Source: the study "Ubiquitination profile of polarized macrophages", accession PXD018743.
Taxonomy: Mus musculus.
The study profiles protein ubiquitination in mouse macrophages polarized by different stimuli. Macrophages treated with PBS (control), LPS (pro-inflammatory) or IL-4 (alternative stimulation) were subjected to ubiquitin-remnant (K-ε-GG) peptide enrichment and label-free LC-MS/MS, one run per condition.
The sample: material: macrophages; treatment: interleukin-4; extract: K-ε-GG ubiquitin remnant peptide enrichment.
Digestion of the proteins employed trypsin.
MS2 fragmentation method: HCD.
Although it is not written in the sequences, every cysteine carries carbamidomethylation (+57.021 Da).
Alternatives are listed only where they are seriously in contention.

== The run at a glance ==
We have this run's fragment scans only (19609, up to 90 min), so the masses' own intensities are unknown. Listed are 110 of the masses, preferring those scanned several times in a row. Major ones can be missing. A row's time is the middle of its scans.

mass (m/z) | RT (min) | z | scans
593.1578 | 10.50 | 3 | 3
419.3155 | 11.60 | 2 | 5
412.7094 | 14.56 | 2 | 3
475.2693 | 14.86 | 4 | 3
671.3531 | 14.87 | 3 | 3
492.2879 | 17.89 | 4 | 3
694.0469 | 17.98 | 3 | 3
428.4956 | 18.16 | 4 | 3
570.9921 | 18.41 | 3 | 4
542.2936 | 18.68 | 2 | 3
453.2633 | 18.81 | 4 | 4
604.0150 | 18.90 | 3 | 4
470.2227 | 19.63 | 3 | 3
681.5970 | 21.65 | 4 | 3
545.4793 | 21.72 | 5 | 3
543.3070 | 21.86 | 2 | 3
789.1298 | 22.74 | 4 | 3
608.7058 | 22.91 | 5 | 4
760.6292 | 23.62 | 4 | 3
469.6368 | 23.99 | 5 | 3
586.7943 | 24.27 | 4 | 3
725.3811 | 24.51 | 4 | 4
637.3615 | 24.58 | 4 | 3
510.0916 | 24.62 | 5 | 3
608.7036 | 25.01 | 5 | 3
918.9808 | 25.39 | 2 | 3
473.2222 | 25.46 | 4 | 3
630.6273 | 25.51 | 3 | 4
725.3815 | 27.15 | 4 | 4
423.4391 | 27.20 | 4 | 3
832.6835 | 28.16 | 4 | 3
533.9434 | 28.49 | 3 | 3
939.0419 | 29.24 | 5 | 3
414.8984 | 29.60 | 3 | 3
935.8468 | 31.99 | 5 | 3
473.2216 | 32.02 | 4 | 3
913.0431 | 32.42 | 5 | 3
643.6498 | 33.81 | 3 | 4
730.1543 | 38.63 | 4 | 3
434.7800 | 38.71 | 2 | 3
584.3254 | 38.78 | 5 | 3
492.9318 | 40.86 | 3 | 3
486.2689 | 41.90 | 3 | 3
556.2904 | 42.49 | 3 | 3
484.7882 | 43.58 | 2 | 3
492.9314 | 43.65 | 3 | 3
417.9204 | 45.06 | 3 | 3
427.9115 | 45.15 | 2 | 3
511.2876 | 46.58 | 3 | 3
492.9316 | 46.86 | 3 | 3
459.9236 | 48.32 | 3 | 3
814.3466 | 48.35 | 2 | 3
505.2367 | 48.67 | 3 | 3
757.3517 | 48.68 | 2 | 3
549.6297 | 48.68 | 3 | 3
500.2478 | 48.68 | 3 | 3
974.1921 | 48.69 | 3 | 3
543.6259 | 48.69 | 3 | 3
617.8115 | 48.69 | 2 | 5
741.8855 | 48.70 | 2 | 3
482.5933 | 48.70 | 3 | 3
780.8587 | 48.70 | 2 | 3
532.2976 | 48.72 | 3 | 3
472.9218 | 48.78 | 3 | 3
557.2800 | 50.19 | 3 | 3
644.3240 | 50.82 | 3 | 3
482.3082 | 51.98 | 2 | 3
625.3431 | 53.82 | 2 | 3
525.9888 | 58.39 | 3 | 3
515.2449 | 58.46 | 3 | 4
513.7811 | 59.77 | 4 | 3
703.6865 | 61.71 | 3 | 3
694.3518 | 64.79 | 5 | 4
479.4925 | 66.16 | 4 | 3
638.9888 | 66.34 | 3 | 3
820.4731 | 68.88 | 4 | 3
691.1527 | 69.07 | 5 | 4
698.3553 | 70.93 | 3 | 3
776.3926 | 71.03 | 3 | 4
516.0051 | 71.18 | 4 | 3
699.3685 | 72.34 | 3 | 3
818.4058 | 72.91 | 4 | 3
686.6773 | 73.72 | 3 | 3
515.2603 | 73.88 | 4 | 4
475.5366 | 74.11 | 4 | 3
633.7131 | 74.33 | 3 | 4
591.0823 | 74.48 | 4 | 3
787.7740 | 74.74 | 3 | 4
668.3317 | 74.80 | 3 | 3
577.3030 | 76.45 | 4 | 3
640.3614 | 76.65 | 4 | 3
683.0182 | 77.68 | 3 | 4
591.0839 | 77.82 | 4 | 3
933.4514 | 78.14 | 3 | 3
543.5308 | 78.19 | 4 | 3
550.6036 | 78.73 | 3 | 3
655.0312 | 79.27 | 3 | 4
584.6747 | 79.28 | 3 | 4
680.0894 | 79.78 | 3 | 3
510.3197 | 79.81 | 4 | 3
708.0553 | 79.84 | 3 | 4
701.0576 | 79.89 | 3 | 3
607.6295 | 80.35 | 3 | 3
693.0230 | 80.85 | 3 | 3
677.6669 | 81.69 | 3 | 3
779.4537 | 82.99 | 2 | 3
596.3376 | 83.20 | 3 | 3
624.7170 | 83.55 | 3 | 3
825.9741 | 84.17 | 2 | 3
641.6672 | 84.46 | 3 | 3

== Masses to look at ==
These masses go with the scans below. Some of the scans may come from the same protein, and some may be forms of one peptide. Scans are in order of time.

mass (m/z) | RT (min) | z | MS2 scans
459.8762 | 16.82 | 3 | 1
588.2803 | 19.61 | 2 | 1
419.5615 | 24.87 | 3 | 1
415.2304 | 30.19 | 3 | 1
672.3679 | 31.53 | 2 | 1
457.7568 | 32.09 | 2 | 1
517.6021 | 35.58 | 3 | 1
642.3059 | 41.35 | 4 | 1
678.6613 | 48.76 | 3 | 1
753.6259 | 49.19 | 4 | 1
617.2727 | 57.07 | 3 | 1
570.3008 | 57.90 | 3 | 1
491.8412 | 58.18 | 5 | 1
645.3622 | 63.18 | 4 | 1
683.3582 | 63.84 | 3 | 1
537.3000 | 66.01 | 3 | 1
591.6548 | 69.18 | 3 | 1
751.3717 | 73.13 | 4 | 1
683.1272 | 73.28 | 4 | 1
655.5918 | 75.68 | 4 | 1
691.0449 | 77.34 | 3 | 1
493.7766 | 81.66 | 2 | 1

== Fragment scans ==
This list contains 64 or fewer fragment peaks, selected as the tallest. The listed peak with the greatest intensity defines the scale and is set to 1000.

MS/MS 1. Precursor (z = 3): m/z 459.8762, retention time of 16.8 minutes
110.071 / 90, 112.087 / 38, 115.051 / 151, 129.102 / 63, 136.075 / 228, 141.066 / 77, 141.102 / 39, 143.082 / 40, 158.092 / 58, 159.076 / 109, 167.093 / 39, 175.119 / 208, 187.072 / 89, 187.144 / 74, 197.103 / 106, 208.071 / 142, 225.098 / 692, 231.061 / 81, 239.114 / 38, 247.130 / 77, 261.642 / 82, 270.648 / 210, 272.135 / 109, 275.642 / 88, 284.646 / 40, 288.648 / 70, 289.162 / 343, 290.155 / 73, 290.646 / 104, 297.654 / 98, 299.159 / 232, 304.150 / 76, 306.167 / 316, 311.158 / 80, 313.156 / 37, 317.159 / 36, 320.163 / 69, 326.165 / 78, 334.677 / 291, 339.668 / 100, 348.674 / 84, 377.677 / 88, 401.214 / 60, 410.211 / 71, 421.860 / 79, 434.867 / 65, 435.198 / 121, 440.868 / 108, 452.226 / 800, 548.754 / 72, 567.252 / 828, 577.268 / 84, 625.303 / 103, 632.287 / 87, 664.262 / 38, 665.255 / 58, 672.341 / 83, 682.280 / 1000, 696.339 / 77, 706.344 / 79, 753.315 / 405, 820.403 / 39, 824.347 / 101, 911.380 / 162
Possible sequences:
#1 SHK[+114.0429]SAADDYNR (confidence 0.99)
Peaks accounted for:
y5+ 682.280
y4+ 567.252
y3+ 452.226
b2+ 225.098
y6+ 753.315
y2+ 289.162
immonium Y 136.075
y1+ 175.119
y8+ 911.380
y3-NH3+ 435.198
int SA 159.076
y2-NH3+ 272.135
a2+ 197.103
b5+ 625.303
y7+ 824.347
b6-H2O++ 339.668
immonium H 110.071
int AD 187.072
y9++ 577.268
b6++ 348.674
int DD 231.061
int SA-H2O 141.066
b6+ 696.339
b5-H2O++ 304.150
int K[+114.0429]SA 401.214
y1-NH3+ 158.092
y5-NH3+ 665.255
int AA 143.082
y5-H2O+ 664.262
immonium R-NH3 112.087
b5++ 313.156

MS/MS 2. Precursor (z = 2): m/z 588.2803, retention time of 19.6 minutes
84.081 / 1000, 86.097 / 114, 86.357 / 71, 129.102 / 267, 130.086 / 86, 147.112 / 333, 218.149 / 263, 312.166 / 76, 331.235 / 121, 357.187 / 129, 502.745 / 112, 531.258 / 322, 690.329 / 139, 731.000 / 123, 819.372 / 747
Possible sequences:
#1 NK[+114.0429]EDEDIAK (confidence 0.99)
Peaks accounted for:
immonium K-NH3 84.081
y7+ 819.372
y1+ 147.112
y8++ 531.258
y1-H2O+ 129.102
y2+ 218.149
y6+ 690.329
b2+ 357.187
y3+ 331.235
immonium L/I 86.097
y1-NH3+ 130.086

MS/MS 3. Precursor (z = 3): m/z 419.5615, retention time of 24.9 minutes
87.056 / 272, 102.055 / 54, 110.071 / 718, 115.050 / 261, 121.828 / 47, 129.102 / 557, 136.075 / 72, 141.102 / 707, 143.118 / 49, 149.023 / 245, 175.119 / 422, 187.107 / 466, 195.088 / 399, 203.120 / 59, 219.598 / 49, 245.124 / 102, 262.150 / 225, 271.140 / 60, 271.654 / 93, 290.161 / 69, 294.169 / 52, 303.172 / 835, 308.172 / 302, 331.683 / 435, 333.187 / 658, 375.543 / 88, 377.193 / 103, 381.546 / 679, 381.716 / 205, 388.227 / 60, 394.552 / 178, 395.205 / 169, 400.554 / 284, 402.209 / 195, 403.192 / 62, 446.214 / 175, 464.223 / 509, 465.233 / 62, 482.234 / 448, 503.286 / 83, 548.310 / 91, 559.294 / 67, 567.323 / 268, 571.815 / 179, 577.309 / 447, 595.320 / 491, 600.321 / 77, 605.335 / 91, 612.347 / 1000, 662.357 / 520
Possible sequences:
#1 HGLSSLK[+114.0429]SASR (confidence 0.99)
Peaks accounted for:
immonium H 110.071
y3+ 333.187
y5+ 662.357
b5-H2O+ 464.223
b6+ 595.320
b5+ 482.234
b6-H2O+ 577.309
y5++ 331.683
y1+ 175.119
b2+ 195.088
b3+ 308.172
a6+ 567.323
y2+ 262.150
y4-H2O+ 402.209
b4+ 395.205
b4-H2O+ 377.193
y2-NH3+ 245.124
b3-H2O+ 290.161
y4-NH3+ 403.192
y6++ 388.227

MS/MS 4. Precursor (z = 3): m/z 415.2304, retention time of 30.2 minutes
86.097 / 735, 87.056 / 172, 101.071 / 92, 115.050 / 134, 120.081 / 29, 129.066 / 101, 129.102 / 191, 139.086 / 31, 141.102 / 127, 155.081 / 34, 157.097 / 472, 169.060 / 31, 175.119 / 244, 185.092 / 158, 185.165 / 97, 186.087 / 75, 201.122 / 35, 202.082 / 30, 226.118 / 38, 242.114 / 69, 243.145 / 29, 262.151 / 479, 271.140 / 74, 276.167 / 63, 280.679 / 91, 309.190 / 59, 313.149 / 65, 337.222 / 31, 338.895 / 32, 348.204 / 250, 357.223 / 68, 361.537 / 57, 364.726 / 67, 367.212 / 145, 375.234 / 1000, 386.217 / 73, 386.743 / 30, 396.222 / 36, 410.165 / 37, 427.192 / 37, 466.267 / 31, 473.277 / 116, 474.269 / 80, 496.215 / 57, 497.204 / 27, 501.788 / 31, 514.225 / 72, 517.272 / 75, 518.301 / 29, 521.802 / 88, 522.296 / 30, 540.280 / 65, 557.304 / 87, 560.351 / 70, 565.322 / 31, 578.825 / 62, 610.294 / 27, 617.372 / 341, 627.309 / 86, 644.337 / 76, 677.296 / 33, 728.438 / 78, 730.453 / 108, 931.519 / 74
Possible sequences:
#1 SPGASNLK[+114.0429]ISR (confidence 0.99)
Peaks accounted for:
y3+ 375.234
immonium L/I 86.097
y2+ 262.151
a2+ 157.097
y4+ 617.372
y1+ 175.119
immonium N 87.056
b2+ 185.092
y5+ 730.453
int GA 129.066
int GA-CO 101.071
int SNLK[+114.0429] 557.304
b7+ 627.309
y10+++ 386.217
b6+ 514.225
b3+ 242.114
y3-H2O+ 357.223
b4+ 313.149
int PGASNL 540.280
y10++ 578.825
y4++ 309.190
b6-H2O+ 496.215
int PGA 226.118
int PGASN 427.192
int IS 201.122
int PG 155.081
y8++ 501.788
y7++ 466.267
int SN 202.082

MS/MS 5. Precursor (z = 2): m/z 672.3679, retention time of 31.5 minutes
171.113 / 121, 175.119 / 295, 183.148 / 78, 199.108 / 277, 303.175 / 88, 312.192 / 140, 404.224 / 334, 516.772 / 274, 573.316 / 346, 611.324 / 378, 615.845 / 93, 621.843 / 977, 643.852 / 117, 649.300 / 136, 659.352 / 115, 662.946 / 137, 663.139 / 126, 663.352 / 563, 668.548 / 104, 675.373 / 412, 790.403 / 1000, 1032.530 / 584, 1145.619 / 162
Possible sequences:
#1 TPLK[+114.0429]DSAITQR (confidence 0.99)
Peaks accounted for:
y7+ 790.403
y10++ 621.843
y8+ 1032.530
precursor-H2O++ 663.352
y6+ 675.373
y9++ 573.316
y3+ 404.224
y1+ 175.119
b2+ 199.108
y8++ 516.772
y9+ 1145.619
b3+ 312.192
a2+ 171.113
y2+ 303.175

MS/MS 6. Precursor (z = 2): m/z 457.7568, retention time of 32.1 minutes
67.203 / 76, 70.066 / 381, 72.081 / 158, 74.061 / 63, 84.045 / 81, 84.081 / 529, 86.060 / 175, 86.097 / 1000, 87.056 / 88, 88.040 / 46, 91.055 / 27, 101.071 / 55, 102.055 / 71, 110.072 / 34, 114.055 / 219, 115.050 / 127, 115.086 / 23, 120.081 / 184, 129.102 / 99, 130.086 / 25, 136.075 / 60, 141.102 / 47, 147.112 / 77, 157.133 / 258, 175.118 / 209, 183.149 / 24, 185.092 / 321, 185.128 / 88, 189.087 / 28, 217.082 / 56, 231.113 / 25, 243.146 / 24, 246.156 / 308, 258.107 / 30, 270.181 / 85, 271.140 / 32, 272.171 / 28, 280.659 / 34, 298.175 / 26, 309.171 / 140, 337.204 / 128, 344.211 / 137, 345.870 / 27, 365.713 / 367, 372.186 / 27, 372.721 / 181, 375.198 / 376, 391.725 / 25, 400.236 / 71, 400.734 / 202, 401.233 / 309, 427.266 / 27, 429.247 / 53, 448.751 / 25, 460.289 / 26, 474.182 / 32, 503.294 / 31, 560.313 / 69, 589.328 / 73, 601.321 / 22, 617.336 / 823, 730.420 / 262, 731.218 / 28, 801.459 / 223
Possible sequences:
#1 [+42.0106]-AALK[+114.0429]EAR (confidence 0.99)
Peaks accounted for:
immonium L/I 86.097
y4+ 617.336
y3+ 375.198
y5++ 365.713
b2+ 185.092
y6++ 401.233
y2+ 246.156
y5+ 730.420
int AL-CO 157.133
y6+ 801.459
b1+ 114.055
y1+ 175.118
a1+ 86.060
y4++ 309.171
int AL 185.128
a3+ 270.181
immonium E-H2O 84.045
immonium E 102.055
int K[+114.0429]E 372.186
int ALK[+114.0429] 427.266
b3+ 298.175
precursor-H2O++ 448.751

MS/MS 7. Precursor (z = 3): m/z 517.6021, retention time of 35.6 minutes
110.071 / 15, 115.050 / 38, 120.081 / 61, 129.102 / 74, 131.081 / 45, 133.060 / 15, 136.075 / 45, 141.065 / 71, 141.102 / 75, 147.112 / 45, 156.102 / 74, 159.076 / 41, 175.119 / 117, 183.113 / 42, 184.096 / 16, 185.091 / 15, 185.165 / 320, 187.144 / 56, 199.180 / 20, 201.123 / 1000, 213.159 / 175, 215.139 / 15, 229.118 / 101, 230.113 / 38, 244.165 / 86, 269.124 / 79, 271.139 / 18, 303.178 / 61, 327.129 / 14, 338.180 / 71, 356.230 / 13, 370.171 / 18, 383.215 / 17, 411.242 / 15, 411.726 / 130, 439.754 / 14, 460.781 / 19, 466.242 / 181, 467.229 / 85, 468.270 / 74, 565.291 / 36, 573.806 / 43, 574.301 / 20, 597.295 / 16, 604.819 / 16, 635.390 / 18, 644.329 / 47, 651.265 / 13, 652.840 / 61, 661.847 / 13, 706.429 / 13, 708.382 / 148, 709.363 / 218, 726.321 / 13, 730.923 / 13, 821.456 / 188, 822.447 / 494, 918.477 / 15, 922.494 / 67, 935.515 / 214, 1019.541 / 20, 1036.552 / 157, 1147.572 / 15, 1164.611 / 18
Possible sequences:
#1 DIGTQTNLK[+114.0429]YQR (confidence 0.99)
Peaks accounted for:
a2+ 201.123
y6+ 935.515
y5+ 821.456
y3+ 466.242
y7+ 1036.552
y4+ 708.382
y1+ 175.119
b2+ 229.118
int GT-H2O 141.065
y10-H2O++ 652.840
y2+ 303.178
int GT-CO 131.081
immonium Y 136.075
y8-H2O++ 573.806
int GT 159.076
int TQ 230.113
y7-NH3+ 1019.541
y8-NH3++ 574.301
y8+ 1164.611
y5++ 411.242
y8-NH3+ 1147.572
y6-NH3+ 918.477
y10++ 661.847
int LK[+114.0429] 356.230

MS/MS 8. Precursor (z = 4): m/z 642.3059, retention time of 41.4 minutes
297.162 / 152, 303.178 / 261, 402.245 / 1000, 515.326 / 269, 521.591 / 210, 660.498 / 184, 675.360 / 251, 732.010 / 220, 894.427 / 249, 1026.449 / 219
Possible sequences:
#1 FDRLPCTHK[+114.0429]GTYADDCLVQR (confidence 0.60)
Peaks accounted for:
y3+ 402.245
y4+ 515.326
y2+ 303.178
y5+ 675.360
b16++ 1026.449

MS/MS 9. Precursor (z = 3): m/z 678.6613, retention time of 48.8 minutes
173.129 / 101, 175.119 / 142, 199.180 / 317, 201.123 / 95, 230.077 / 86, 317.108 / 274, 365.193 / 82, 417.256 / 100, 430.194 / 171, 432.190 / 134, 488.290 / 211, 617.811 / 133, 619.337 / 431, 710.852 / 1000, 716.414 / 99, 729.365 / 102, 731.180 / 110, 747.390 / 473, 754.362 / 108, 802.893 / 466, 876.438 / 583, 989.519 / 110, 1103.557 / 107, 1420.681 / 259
Possible sequences:
#1 ISNDPSPGYNIEQMAK[+114.0429]R (confidence 0.99)
Peaks accounted for:
y11++ 710.852
y6+ 876.438
y5+ 747.390
y13++ 802.893
y4+ 619.337
int SND 317.108
y11+ 1420.681
y3+ 488.290
b4+ 430.194
y1+ 175.119
y7+ 989.519
y12++ 754.362
y8+ 1103.557
a2+ 173.129
y2+ 417.256
b2+ 201.123
int ND 230.077

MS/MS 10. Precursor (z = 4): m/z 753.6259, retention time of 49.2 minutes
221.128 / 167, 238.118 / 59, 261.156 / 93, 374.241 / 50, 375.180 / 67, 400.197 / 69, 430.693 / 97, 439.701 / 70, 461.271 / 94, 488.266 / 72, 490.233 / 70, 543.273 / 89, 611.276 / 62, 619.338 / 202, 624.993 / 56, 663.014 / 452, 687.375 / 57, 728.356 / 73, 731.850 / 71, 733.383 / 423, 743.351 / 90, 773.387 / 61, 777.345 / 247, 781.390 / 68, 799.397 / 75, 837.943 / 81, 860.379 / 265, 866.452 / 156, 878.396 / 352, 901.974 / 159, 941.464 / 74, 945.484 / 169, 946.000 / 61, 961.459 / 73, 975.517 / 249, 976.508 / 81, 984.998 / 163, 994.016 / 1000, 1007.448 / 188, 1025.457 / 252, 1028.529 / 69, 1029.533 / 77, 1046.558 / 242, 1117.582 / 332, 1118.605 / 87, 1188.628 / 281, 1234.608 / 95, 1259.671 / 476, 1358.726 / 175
Possible sequences:
#1 SM[+15.9949]KEEGVTFPSAGSQTVAAAAK[+114.0429]NGTSLNK (confidence 0.99)
Peaks accounted for:
y20++ 994.016
y12+ 1259.671
y20+++ 663.014
y7+ 733.383
b8+ 878.396
y10+ 1117.582
y11+ 1188.628
b8-H2O+ 860.379
b9+ 1025.457
y8+ 975.517
b7+ 777.345
y9+ 1046.558
y6+ 619.338
b9-H2O+ 1007.448
y13+ 1358.726
y19++ 945.484
y20-H2O++ 984.998
y18++ 901.974
y17++ 866.452
b8-H2O++ 430.693
y4+ 461.271
y2+ 261.156
y16++ 837.943
y9-NH3+ 1029.533
b9-CH4SO+ 961.459
y8++ 488.266
b8++ 439.701
y9-H2O+ 1028.529
y3+ 374.241

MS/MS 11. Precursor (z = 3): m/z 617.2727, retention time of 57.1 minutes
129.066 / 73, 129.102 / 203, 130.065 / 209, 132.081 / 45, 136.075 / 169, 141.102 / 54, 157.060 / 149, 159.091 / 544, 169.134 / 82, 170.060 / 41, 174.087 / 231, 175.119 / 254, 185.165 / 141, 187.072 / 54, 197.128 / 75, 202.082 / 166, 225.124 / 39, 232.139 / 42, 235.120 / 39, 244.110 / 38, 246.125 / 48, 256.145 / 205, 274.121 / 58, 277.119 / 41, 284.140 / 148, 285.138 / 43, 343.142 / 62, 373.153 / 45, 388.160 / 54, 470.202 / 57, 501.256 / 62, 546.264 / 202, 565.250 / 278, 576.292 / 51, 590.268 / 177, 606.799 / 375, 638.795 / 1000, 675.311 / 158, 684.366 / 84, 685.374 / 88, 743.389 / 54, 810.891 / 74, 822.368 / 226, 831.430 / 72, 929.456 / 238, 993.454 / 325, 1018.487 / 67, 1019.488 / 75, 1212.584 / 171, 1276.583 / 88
Possible sequences:
#1 NSWGEPWGEK[+114.0429]GWM[+15.9949]R (confidence 0.99)
Peaks accounted for:
y9++ 638.795
immonium W 159.091
y9-CH4SO++ 606.799
y7+ 993.454
y4+ 565.250
y1+ 175.119
y7-CH4SO+ 929.456
a2+ 174.087
int PW-CO 256.145
y8++ 590.268
y9-CH4SO+ 1212.584
b2+ 202.082
int PW 284.140
y9+ 1276.583
y4-CH4SO+ 501.256
int WGEP 470.202
y5-CH4SO+ 743.389
b3+ 388.160
int GE 187.072

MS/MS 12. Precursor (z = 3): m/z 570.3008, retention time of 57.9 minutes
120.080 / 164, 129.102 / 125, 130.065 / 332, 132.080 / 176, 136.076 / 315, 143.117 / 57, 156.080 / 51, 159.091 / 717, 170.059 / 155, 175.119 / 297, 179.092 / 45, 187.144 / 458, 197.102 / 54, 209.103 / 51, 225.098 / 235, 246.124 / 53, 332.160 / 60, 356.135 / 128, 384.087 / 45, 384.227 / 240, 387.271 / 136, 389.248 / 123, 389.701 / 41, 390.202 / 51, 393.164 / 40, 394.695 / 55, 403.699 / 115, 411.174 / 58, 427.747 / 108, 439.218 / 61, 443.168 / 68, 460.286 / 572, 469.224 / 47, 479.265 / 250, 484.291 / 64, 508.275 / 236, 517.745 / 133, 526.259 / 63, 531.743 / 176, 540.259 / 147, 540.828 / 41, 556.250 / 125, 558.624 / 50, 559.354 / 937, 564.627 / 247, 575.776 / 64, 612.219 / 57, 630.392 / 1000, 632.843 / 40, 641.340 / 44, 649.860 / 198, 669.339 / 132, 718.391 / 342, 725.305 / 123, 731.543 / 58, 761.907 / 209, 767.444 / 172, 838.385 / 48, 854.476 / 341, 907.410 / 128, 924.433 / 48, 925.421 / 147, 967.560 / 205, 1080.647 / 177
Possible sequences:
#1 WSHW[+31.9898]ILSHAVALTR (confidence 0.90)
Peaks accounted for:
y6+ 630.392
y5+ 559.354
immonium W 159.091
y4+ 460.286
y12++ 718.391
y8+ 854.476
y1+ 175.119
y12+++ 479.265
precursor-NH3+++ 564.627
y7++ 384.227
y13+++ 508.275
int SH 225.098
y13++ 761.907
y9+ 967.560
y11++ 649.860
y10+ 1080.647
y7+ 767.444
b8++ 540.259
int HW[+31.9898] 356.135
int SHW[+31.9898]I 556.250
y3+ 389.248
y8++ 427.747
int SHW[+31.9898] 443.168
y9++ 484.291
b9++ 575.776
int W[+31.9898]I 332.160
b3+ 411.174
int SH-CO 197.102
a2+ 246.124
int HA 209.103
b7-H2O+ 924.433
y11-NH3++ 641.340
y10++ 540.828
b3-H2O+ 393.164

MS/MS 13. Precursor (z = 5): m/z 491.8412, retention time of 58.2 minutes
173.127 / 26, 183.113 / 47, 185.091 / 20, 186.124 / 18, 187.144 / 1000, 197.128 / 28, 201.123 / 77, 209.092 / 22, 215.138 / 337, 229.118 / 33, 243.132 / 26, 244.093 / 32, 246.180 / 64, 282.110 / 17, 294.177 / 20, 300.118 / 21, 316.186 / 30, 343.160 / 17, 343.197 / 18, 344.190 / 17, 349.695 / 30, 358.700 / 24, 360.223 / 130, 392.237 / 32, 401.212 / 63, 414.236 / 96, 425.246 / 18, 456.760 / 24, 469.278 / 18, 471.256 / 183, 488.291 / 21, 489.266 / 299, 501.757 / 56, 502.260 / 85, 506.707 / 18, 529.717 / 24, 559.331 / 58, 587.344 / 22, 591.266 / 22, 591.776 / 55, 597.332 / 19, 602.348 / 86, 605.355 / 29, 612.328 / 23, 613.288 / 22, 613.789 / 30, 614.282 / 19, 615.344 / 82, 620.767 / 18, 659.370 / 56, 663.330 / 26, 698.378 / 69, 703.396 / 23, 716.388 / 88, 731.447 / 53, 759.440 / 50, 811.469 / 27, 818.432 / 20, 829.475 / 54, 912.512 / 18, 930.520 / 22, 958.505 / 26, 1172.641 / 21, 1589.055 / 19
Possible sequences:
#1 ASK[+114.0429]TLTPSGDLQETFSGMDQVK picked at isotope +1 (confidence 0.85)
Peaks accounted for:
y4+ 489.266
y4-H2O+ 471.256
b6+ 716.388
b4+ 502.260
b5+ 615.344
b6-H2O+ 698.378
y2+ 246.180
b3+ 401.212
int TLT 316.186
b6-H2O++ 349.695
b6++ 358.700
b5-H2O+ 597.332
int DQV 343.160

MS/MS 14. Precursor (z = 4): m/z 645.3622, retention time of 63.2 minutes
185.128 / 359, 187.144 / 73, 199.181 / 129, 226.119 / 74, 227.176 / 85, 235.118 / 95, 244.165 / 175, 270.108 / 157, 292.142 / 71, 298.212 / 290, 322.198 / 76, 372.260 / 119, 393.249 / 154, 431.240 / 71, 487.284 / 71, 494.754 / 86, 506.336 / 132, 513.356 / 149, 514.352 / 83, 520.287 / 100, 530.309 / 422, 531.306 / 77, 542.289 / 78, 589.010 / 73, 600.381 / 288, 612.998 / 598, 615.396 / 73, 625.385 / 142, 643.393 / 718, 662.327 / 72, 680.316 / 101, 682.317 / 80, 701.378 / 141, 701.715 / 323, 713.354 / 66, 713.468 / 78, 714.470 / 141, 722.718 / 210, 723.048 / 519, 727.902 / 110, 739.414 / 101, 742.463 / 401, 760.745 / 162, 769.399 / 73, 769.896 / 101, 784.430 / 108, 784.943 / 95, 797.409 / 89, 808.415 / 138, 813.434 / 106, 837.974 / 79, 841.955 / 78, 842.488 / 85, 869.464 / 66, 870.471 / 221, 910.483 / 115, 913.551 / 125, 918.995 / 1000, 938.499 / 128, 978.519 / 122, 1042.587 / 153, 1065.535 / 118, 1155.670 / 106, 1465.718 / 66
Possible sequences:
#1 HPPVVLVPGDLGNQLEAK[+114.0429]LDKPK (confidence 0.99)
Peaks accounted for:
y16++ 918.995
b6+ 643.393
y16+++ 612.998
b5+ 530.309
b7+ 742.463
y5+ 600.381
y15++ 870.471
y2+ 244.165
int PGD 270.108
int PPVV 393.249
y8+ 1042.587
b6-H2O+ 625.385
a7+ 714.470
int PPVVL 506.336
y7+ 913.551
y3+ 372.260
y16-NH3++ 910.483
y12++ 727.902
y9+ 1155.670
b2+ 235.118
y14++ 841.955
b6++ 322.198
a6+ 615.396
b4+ 431.240
y4+ 487.284

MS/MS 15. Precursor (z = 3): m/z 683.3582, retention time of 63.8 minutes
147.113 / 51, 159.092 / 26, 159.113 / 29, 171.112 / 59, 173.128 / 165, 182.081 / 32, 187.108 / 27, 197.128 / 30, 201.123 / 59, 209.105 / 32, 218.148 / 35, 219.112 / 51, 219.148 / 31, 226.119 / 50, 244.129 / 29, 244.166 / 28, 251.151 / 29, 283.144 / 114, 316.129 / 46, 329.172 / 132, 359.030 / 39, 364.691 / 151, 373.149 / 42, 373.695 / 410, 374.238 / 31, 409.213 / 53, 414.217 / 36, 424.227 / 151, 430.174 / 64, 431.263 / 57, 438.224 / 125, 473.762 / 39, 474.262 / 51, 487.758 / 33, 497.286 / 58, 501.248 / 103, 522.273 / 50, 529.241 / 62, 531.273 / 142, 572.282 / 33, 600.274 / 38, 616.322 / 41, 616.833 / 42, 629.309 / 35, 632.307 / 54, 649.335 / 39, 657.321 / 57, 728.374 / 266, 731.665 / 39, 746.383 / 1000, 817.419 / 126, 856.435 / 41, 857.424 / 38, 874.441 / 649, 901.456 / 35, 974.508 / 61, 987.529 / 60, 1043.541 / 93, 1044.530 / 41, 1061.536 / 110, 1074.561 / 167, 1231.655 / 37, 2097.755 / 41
Possible sequences:
#1 DKYIHAFVSLGAPW[+31.9898]GGVAK (confidence 0.90)
Peaks accounted for:
y7+ 746.383
y9+ 874.441
y7++ 373.695
b6+ 728.374
y11+ 1074.561
b6++ 364.691
b9++ 531.273
b5++ 329.172
y8+ 817.419
b7++ 438.224
b9+ 1061.536
b9-H2O+ 1043.541
int PW[+31.9898]GG 430.174
int PW[+31.9898]GGV 529.241
b8+ 974.508
y10+ 987.529
y2-NH3+ 201.123
int LG 171.112
y5+ 431.263
y6-NH3+ 632.307
y8++ 409.213
y1+ 147.113
int AF 219.112
b9-H2O++ 522.273
b2-H2O+ 226.119
int PW[+31.9898] 316.129
int PW[+31.9898]G 373.149
b11++ 616.322
y6+ 649.335
int PW[+31.9898]GGVA 600.274
b7-H2O+ 857.424
b11+ 1231.655
y2+ 218.148
b8++ 487.758
int HA 209.105
y4+ 374.238
y3++ 159.113
b2+ 244.129
int IH 251.151
int VS 187.108
immonium W 159.092

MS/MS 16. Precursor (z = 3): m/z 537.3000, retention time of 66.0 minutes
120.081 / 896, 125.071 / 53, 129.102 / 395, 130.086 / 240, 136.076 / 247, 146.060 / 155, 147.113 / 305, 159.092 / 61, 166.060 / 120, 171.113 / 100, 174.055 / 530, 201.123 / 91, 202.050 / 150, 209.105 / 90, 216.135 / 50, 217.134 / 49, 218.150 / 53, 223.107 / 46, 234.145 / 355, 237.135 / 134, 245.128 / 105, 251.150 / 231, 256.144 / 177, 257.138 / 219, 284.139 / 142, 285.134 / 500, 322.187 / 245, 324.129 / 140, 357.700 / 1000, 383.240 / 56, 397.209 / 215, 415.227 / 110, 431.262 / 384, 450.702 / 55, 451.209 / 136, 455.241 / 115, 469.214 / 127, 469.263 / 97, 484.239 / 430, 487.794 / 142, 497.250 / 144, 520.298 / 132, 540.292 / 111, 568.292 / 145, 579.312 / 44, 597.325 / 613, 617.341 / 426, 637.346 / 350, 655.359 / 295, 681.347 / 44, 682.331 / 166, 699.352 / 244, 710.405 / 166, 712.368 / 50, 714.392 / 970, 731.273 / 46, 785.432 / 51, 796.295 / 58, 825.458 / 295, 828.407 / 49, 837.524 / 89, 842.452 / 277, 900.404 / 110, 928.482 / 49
Compared with scan 15, this peptide measures about 438.17 Da lighter. Recurring here: scan 15's y1+, y2+ and y5+.
Possible sequences:
#1 IHAFVSLGAPWGGVAK (confidence 0.99)
Peaks accounted for:
y7++ 357.700
y7+ 714.392
immonium F 120.081
y6+ 617.341
y1-H2O+ 129.102
y5+ 431.262
b6-H2O+ 637.346
y1+ 147.113
b6+ 655.359
b8+ 825.458
y9+ 842.452
b3+ 322.187
y1-NH3+ 130.086
b2+ 251.150
int PW-CO 256.144
int PWGGVA 568.292
int PWGGV 497.250
int PW 284.139
int HAFV 455.241
int LG 171.113
y2-NH3+ 201.123
int HA 209.105
immonium W 159.092
y2+ 218.150
y8+ 785.432
y5++ 216.135

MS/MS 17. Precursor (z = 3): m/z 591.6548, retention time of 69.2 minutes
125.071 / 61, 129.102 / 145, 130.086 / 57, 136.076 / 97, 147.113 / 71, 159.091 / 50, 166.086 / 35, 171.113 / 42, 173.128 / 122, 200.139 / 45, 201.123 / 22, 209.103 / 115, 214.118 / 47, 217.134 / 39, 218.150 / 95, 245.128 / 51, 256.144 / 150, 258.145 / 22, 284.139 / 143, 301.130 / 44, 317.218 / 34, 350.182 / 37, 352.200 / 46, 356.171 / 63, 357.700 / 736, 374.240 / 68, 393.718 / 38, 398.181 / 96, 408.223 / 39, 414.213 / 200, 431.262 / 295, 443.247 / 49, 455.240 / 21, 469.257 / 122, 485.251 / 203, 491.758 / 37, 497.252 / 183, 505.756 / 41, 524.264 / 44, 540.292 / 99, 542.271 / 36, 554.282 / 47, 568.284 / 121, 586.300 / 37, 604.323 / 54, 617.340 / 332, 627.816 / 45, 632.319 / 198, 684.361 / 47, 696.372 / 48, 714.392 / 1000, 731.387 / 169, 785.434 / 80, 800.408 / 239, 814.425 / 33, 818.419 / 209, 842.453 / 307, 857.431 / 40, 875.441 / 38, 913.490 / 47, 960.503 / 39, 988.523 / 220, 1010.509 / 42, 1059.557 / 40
Relative to scan 16, this peptide measures about 163.06 Da heavier. Shared peaks include that scan's y1+, y2+, y5+, y6+, y7+, y7++, y8+ and y9+. Moved by the same mass: scan 16's b2+ to 414.213 (b3+ here), b3+ to 485.251 (b4+ here), b6+ to 818.419 (b7+ here), b8+ to 988.523 (b9+ here).
Possible sequences:
#1 YIHAFVSLGAPWGGVAK (confidence 0.99)
Peaks accounted for:
y7+ 714.392
y7++ 357.700
y6+ 617.340
y9+ 842.453
y5+ 431.262
b7-H2O+ 800.408
b9+ 988.523
b7+ 818.419
b4+ 485.251
b3+ 414.213
b5+ 632.319
int PWGGV 497.252
b6+ 731.387
int PW-CO 256.144
y1-H2O+ 129.102
int PW 284.139
int IHAF 469.257
int PWGGVA 568.284
int HA 209.103
immonium Y 136.076
int PWGG 398.181
y2+ 218.150
y8+ 785.434
y1+ 147.113
y4+ 374.240
int HAF 356.171
y1-NH3+ 130.086
a5+ 604.323
immonium W 159.091
int GGV 214.118
b8-H2O+ 913.490
y2-H2O+ 200.139
int WGG 301.130
int LG 171.113
b10+ 1059.557
y3+ 317.218
y2-NH3+ 201.123
int SLG 258.145
int HAFV 455.240

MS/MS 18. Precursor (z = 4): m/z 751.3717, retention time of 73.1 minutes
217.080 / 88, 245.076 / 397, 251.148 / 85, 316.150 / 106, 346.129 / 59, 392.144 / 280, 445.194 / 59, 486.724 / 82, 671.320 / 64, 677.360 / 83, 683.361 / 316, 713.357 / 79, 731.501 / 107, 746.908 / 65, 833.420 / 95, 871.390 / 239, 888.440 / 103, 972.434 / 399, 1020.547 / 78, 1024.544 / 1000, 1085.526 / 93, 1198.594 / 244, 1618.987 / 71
Possible sequences:
#1 SIDEFFSEPPSK[+114.0429]NLVLLTAEEHTER (confidence 0.90)
Peaks accounted for:
y17++ 1024.544
y8+ 972.434
int DE 245.076
y17+++ 683.361
int DEF 392.144
y10+ 1198.594
y7+ 871.390
b3+ 316.150
y9+ 1085.526
int SE 217.080
y8++ 486.724
y5+ 671.320
b4+ 445.194

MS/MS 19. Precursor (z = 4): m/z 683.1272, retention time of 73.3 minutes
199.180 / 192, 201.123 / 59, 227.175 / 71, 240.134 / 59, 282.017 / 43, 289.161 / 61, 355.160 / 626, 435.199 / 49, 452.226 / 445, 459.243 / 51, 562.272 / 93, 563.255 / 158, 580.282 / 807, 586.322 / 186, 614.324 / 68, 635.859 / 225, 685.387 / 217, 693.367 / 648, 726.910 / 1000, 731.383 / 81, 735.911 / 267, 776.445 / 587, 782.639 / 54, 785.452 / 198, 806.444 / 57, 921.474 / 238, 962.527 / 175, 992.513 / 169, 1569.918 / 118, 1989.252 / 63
Possible sequences:
#1 ILGVQCLHHIVVTVPAADLLQYNR (confidence 0.99)
Peaks accounted for:
b13-H2O++ 726.910
y4+ 580.282
y5+ 693.367
int PAAD 355.160
b14-H2O++ 776.445
y3+ 452.226
b13++ 735.911
y7+ 921.474
b11++ 635.859
b12++ 685.387
b14++ 785.452
a2+ 199.180
b10++ 586.322
b18++ 962.527
y8+ 992.513
y4-NH3+ 563.255
y4-H2O+ 562.272
b2+ 227.175
y2+ 289.161
int PAA 240.134
int VT 201.123
y6+ 806.444
y3-NH3+ 435.199

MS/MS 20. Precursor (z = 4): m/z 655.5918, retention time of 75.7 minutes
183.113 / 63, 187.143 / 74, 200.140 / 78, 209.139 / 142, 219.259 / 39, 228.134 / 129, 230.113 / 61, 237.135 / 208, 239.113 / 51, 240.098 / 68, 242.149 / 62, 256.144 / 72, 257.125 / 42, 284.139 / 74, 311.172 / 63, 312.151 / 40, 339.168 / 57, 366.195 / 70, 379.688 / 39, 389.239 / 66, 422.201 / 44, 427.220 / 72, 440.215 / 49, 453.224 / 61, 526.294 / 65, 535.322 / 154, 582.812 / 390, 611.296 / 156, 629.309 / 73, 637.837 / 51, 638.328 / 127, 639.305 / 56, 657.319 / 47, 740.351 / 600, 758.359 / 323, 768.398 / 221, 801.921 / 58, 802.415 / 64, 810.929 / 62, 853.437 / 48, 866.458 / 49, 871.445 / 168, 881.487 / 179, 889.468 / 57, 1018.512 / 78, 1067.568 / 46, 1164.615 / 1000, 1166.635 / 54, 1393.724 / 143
Possible sequences:
#1 HVFSWTLQQVTQPWLNQHLEK (confidence 0.99)
Peaks accounted for:
y9+ 1164.615
b6-H2O+ 740.351
y9++ 582.812
b6+ 758.359
y6+ 768.398
b2+ 237.135
y7+ 881.487
b7+ 871.445
y11+ 1393.724
a2+ 209.139
int QV 228.134
y10-NH3++ 638.328
int QV-CO 200.140
int PW 284.139
b7-H2O++ 427.220
int PW-CO 256.144
b3-H2O+ 366.195
y3+ 389.239
y4+ 526.294
y13-NH3++ 802.415
int LQ 242.149
y13++ 810.929
b4-H2O+ 453.224
int TQ 230.113
y13-H2O++ 801.921
b5-H2O+ 639.305
y10-H2O++ 637.837
b7-H2O+ 853.437
b5+ 657.319
y8+ 1067.568
int QQ 257.125
b6++ 379.688

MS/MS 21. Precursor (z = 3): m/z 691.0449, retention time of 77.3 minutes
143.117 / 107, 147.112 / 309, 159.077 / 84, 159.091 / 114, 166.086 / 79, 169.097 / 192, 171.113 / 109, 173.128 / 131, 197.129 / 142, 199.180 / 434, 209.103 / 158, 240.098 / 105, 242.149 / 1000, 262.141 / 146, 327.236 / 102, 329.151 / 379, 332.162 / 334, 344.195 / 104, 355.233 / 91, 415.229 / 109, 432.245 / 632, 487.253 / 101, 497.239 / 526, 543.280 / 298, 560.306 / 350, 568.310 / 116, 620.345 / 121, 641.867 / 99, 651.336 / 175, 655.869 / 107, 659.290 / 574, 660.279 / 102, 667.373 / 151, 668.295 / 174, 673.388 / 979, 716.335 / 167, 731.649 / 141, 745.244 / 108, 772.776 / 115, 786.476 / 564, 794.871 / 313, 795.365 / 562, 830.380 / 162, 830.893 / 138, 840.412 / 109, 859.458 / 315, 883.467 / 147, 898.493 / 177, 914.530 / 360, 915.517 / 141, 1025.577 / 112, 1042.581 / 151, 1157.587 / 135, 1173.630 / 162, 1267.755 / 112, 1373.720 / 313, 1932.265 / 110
Possible sequences:
#1 AGLLTK[+114.0429]AEMQQILQGLDK (confidence 0.99)
Peaks accounted for:
b3+ 242.149
y6+ 673.388
y4+ 432.245
y7+ 786.476
y8+ 914.530
y5+ 560.306
y12+ 1373.720
y1+ 147.112
y5-NH3+ 543.280
b8+ 898.493
y10+ 1173.630
y9+ 1042.581
y2+ 262.141
b10+ 1157.587
y9-NH3+ 1025.577
int TK[+114.0429]A 415.229
int GL 171.113
int GL-CO 143.117
int TK[+114.0429] 344.195
a4+ 327.236
b4+ 355.233

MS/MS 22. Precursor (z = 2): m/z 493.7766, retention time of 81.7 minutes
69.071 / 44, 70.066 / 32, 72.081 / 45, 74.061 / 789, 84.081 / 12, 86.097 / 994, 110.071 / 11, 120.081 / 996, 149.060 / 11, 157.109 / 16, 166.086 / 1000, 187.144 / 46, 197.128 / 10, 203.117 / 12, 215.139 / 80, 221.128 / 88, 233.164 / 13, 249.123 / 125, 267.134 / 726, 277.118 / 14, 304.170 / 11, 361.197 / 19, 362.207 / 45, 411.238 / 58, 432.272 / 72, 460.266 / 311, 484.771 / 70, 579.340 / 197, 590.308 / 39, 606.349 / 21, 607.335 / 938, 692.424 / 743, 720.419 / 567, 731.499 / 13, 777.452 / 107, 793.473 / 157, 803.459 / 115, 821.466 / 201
Possible sequences: unidentified

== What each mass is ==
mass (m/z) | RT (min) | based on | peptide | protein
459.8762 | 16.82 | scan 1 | SHK[+114.0429]SAADDYNR | Snx6
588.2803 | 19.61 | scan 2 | NK[+114.0429]EDEDIAK | Stam2
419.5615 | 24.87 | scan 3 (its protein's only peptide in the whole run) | HGLSSLK[+114.0429]SASR | Elk3 (rests on one peptide)
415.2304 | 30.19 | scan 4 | SPGASNLK[+114.0429]ISR | Nfkb2
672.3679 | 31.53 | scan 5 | TPLK[+114.0429]DSAITQR | Osgep
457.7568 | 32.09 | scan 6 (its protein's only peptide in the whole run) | [+42.0106]-AALK[+114.0429]EAR | Ell (rests on one peptide)
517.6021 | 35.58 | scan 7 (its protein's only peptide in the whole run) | DIGTQTNLK[+114.0429]YQR | Alms1 (rests on one peptide)
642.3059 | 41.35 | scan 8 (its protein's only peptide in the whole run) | FDRLPCTHK[+114.0429]GTYADDCLVQR (uncertain) | Fcf1, if the peptide is right (rests on one peptide)
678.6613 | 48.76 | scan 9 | ISNDPSPGYNIEQMAK[+114.0429]R | Osgep
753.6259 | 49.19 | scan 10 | SM[+15.9949]KEEGVTFPSAGSQTVAAAAK[+114.0429]NGTSLNK | Stam2
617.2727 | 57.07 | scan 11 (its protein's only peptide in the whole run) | NSWGEPWGEK[+114.0429]GWM[+15.9949]R | Ctsz (rests on one peptide)
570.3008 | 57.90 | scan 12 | WSHW[+31.9898]ILSHAVALTR | Asl
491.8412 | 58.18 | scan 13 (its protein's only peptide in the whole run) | ASK[+114.0429]TLTPSGDLQETFSGMDQVK picked at isotope +1 | Pitrm1 (rests on one peptide)
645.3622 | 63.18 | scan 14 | HPPVVLVPGDLGNQLEAK[+114.0429]LDKPK | Pla2g15
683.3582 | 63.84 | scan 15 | DKYIHAFVSLGAPW[+31.9898]GGVAK | Pla2g15
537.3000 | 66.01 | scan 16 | IHAFVSLGAPWGGVAK | Pla2g15
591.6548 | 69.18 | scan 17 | YIHAFVSLGAPWGGVAK | Pla2g15
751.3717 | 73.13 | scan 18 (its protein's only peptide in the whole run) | SIDEFFSEPPSK[+114.0429]NLVLLTAEEHTER | Ifnar1 (rests on one peptide)
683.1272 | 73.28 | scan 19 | ILGVQCLHHIVVTVPAADLLQYNR | Tti2
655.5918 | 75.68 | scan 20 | HVFSWTLQQVTQPWLNQHLEK | Tti2
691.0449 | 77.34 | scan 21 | AGLLTK[+114.0429]AEMQQILQGLDK | Asl
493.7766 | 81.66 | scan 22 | unassigned | -

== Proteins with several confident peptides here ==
- Scans 2 and 10: 2 peptides of Signal transducing adapter molecule 2 (Stam2, O88811). These scans cover residues 135-172 of its 523 residues.
- Scans 5 and 9: 2 peptides of tRNA N6-adenosine threonylcarbamoyltransferase (Osgep, Q8BWU5). These scans cover residues 170-186 and 313-323 of its 335 residues.
- Scans 12 and 21: 2 peptides of Argininosuccinate lyase (Asl, Q91YI0). These scans cover residues 52-69 and 169-182 of its 464 residues.
- Scans 14, 15, 16 and 17: 4 peptides of Lysosomal phospholipase A and acyltransferase (Pla2g15, Q8VEB4). These scans cover residues 37-59 and 217-235 of its 412 residues.
- Scans 19 and 20: 2 peptides of TELO2-interacting protein 2 (Tti2, Q8BGV4). These scans cover residues 228-248 and 266-289 of its 512 residues.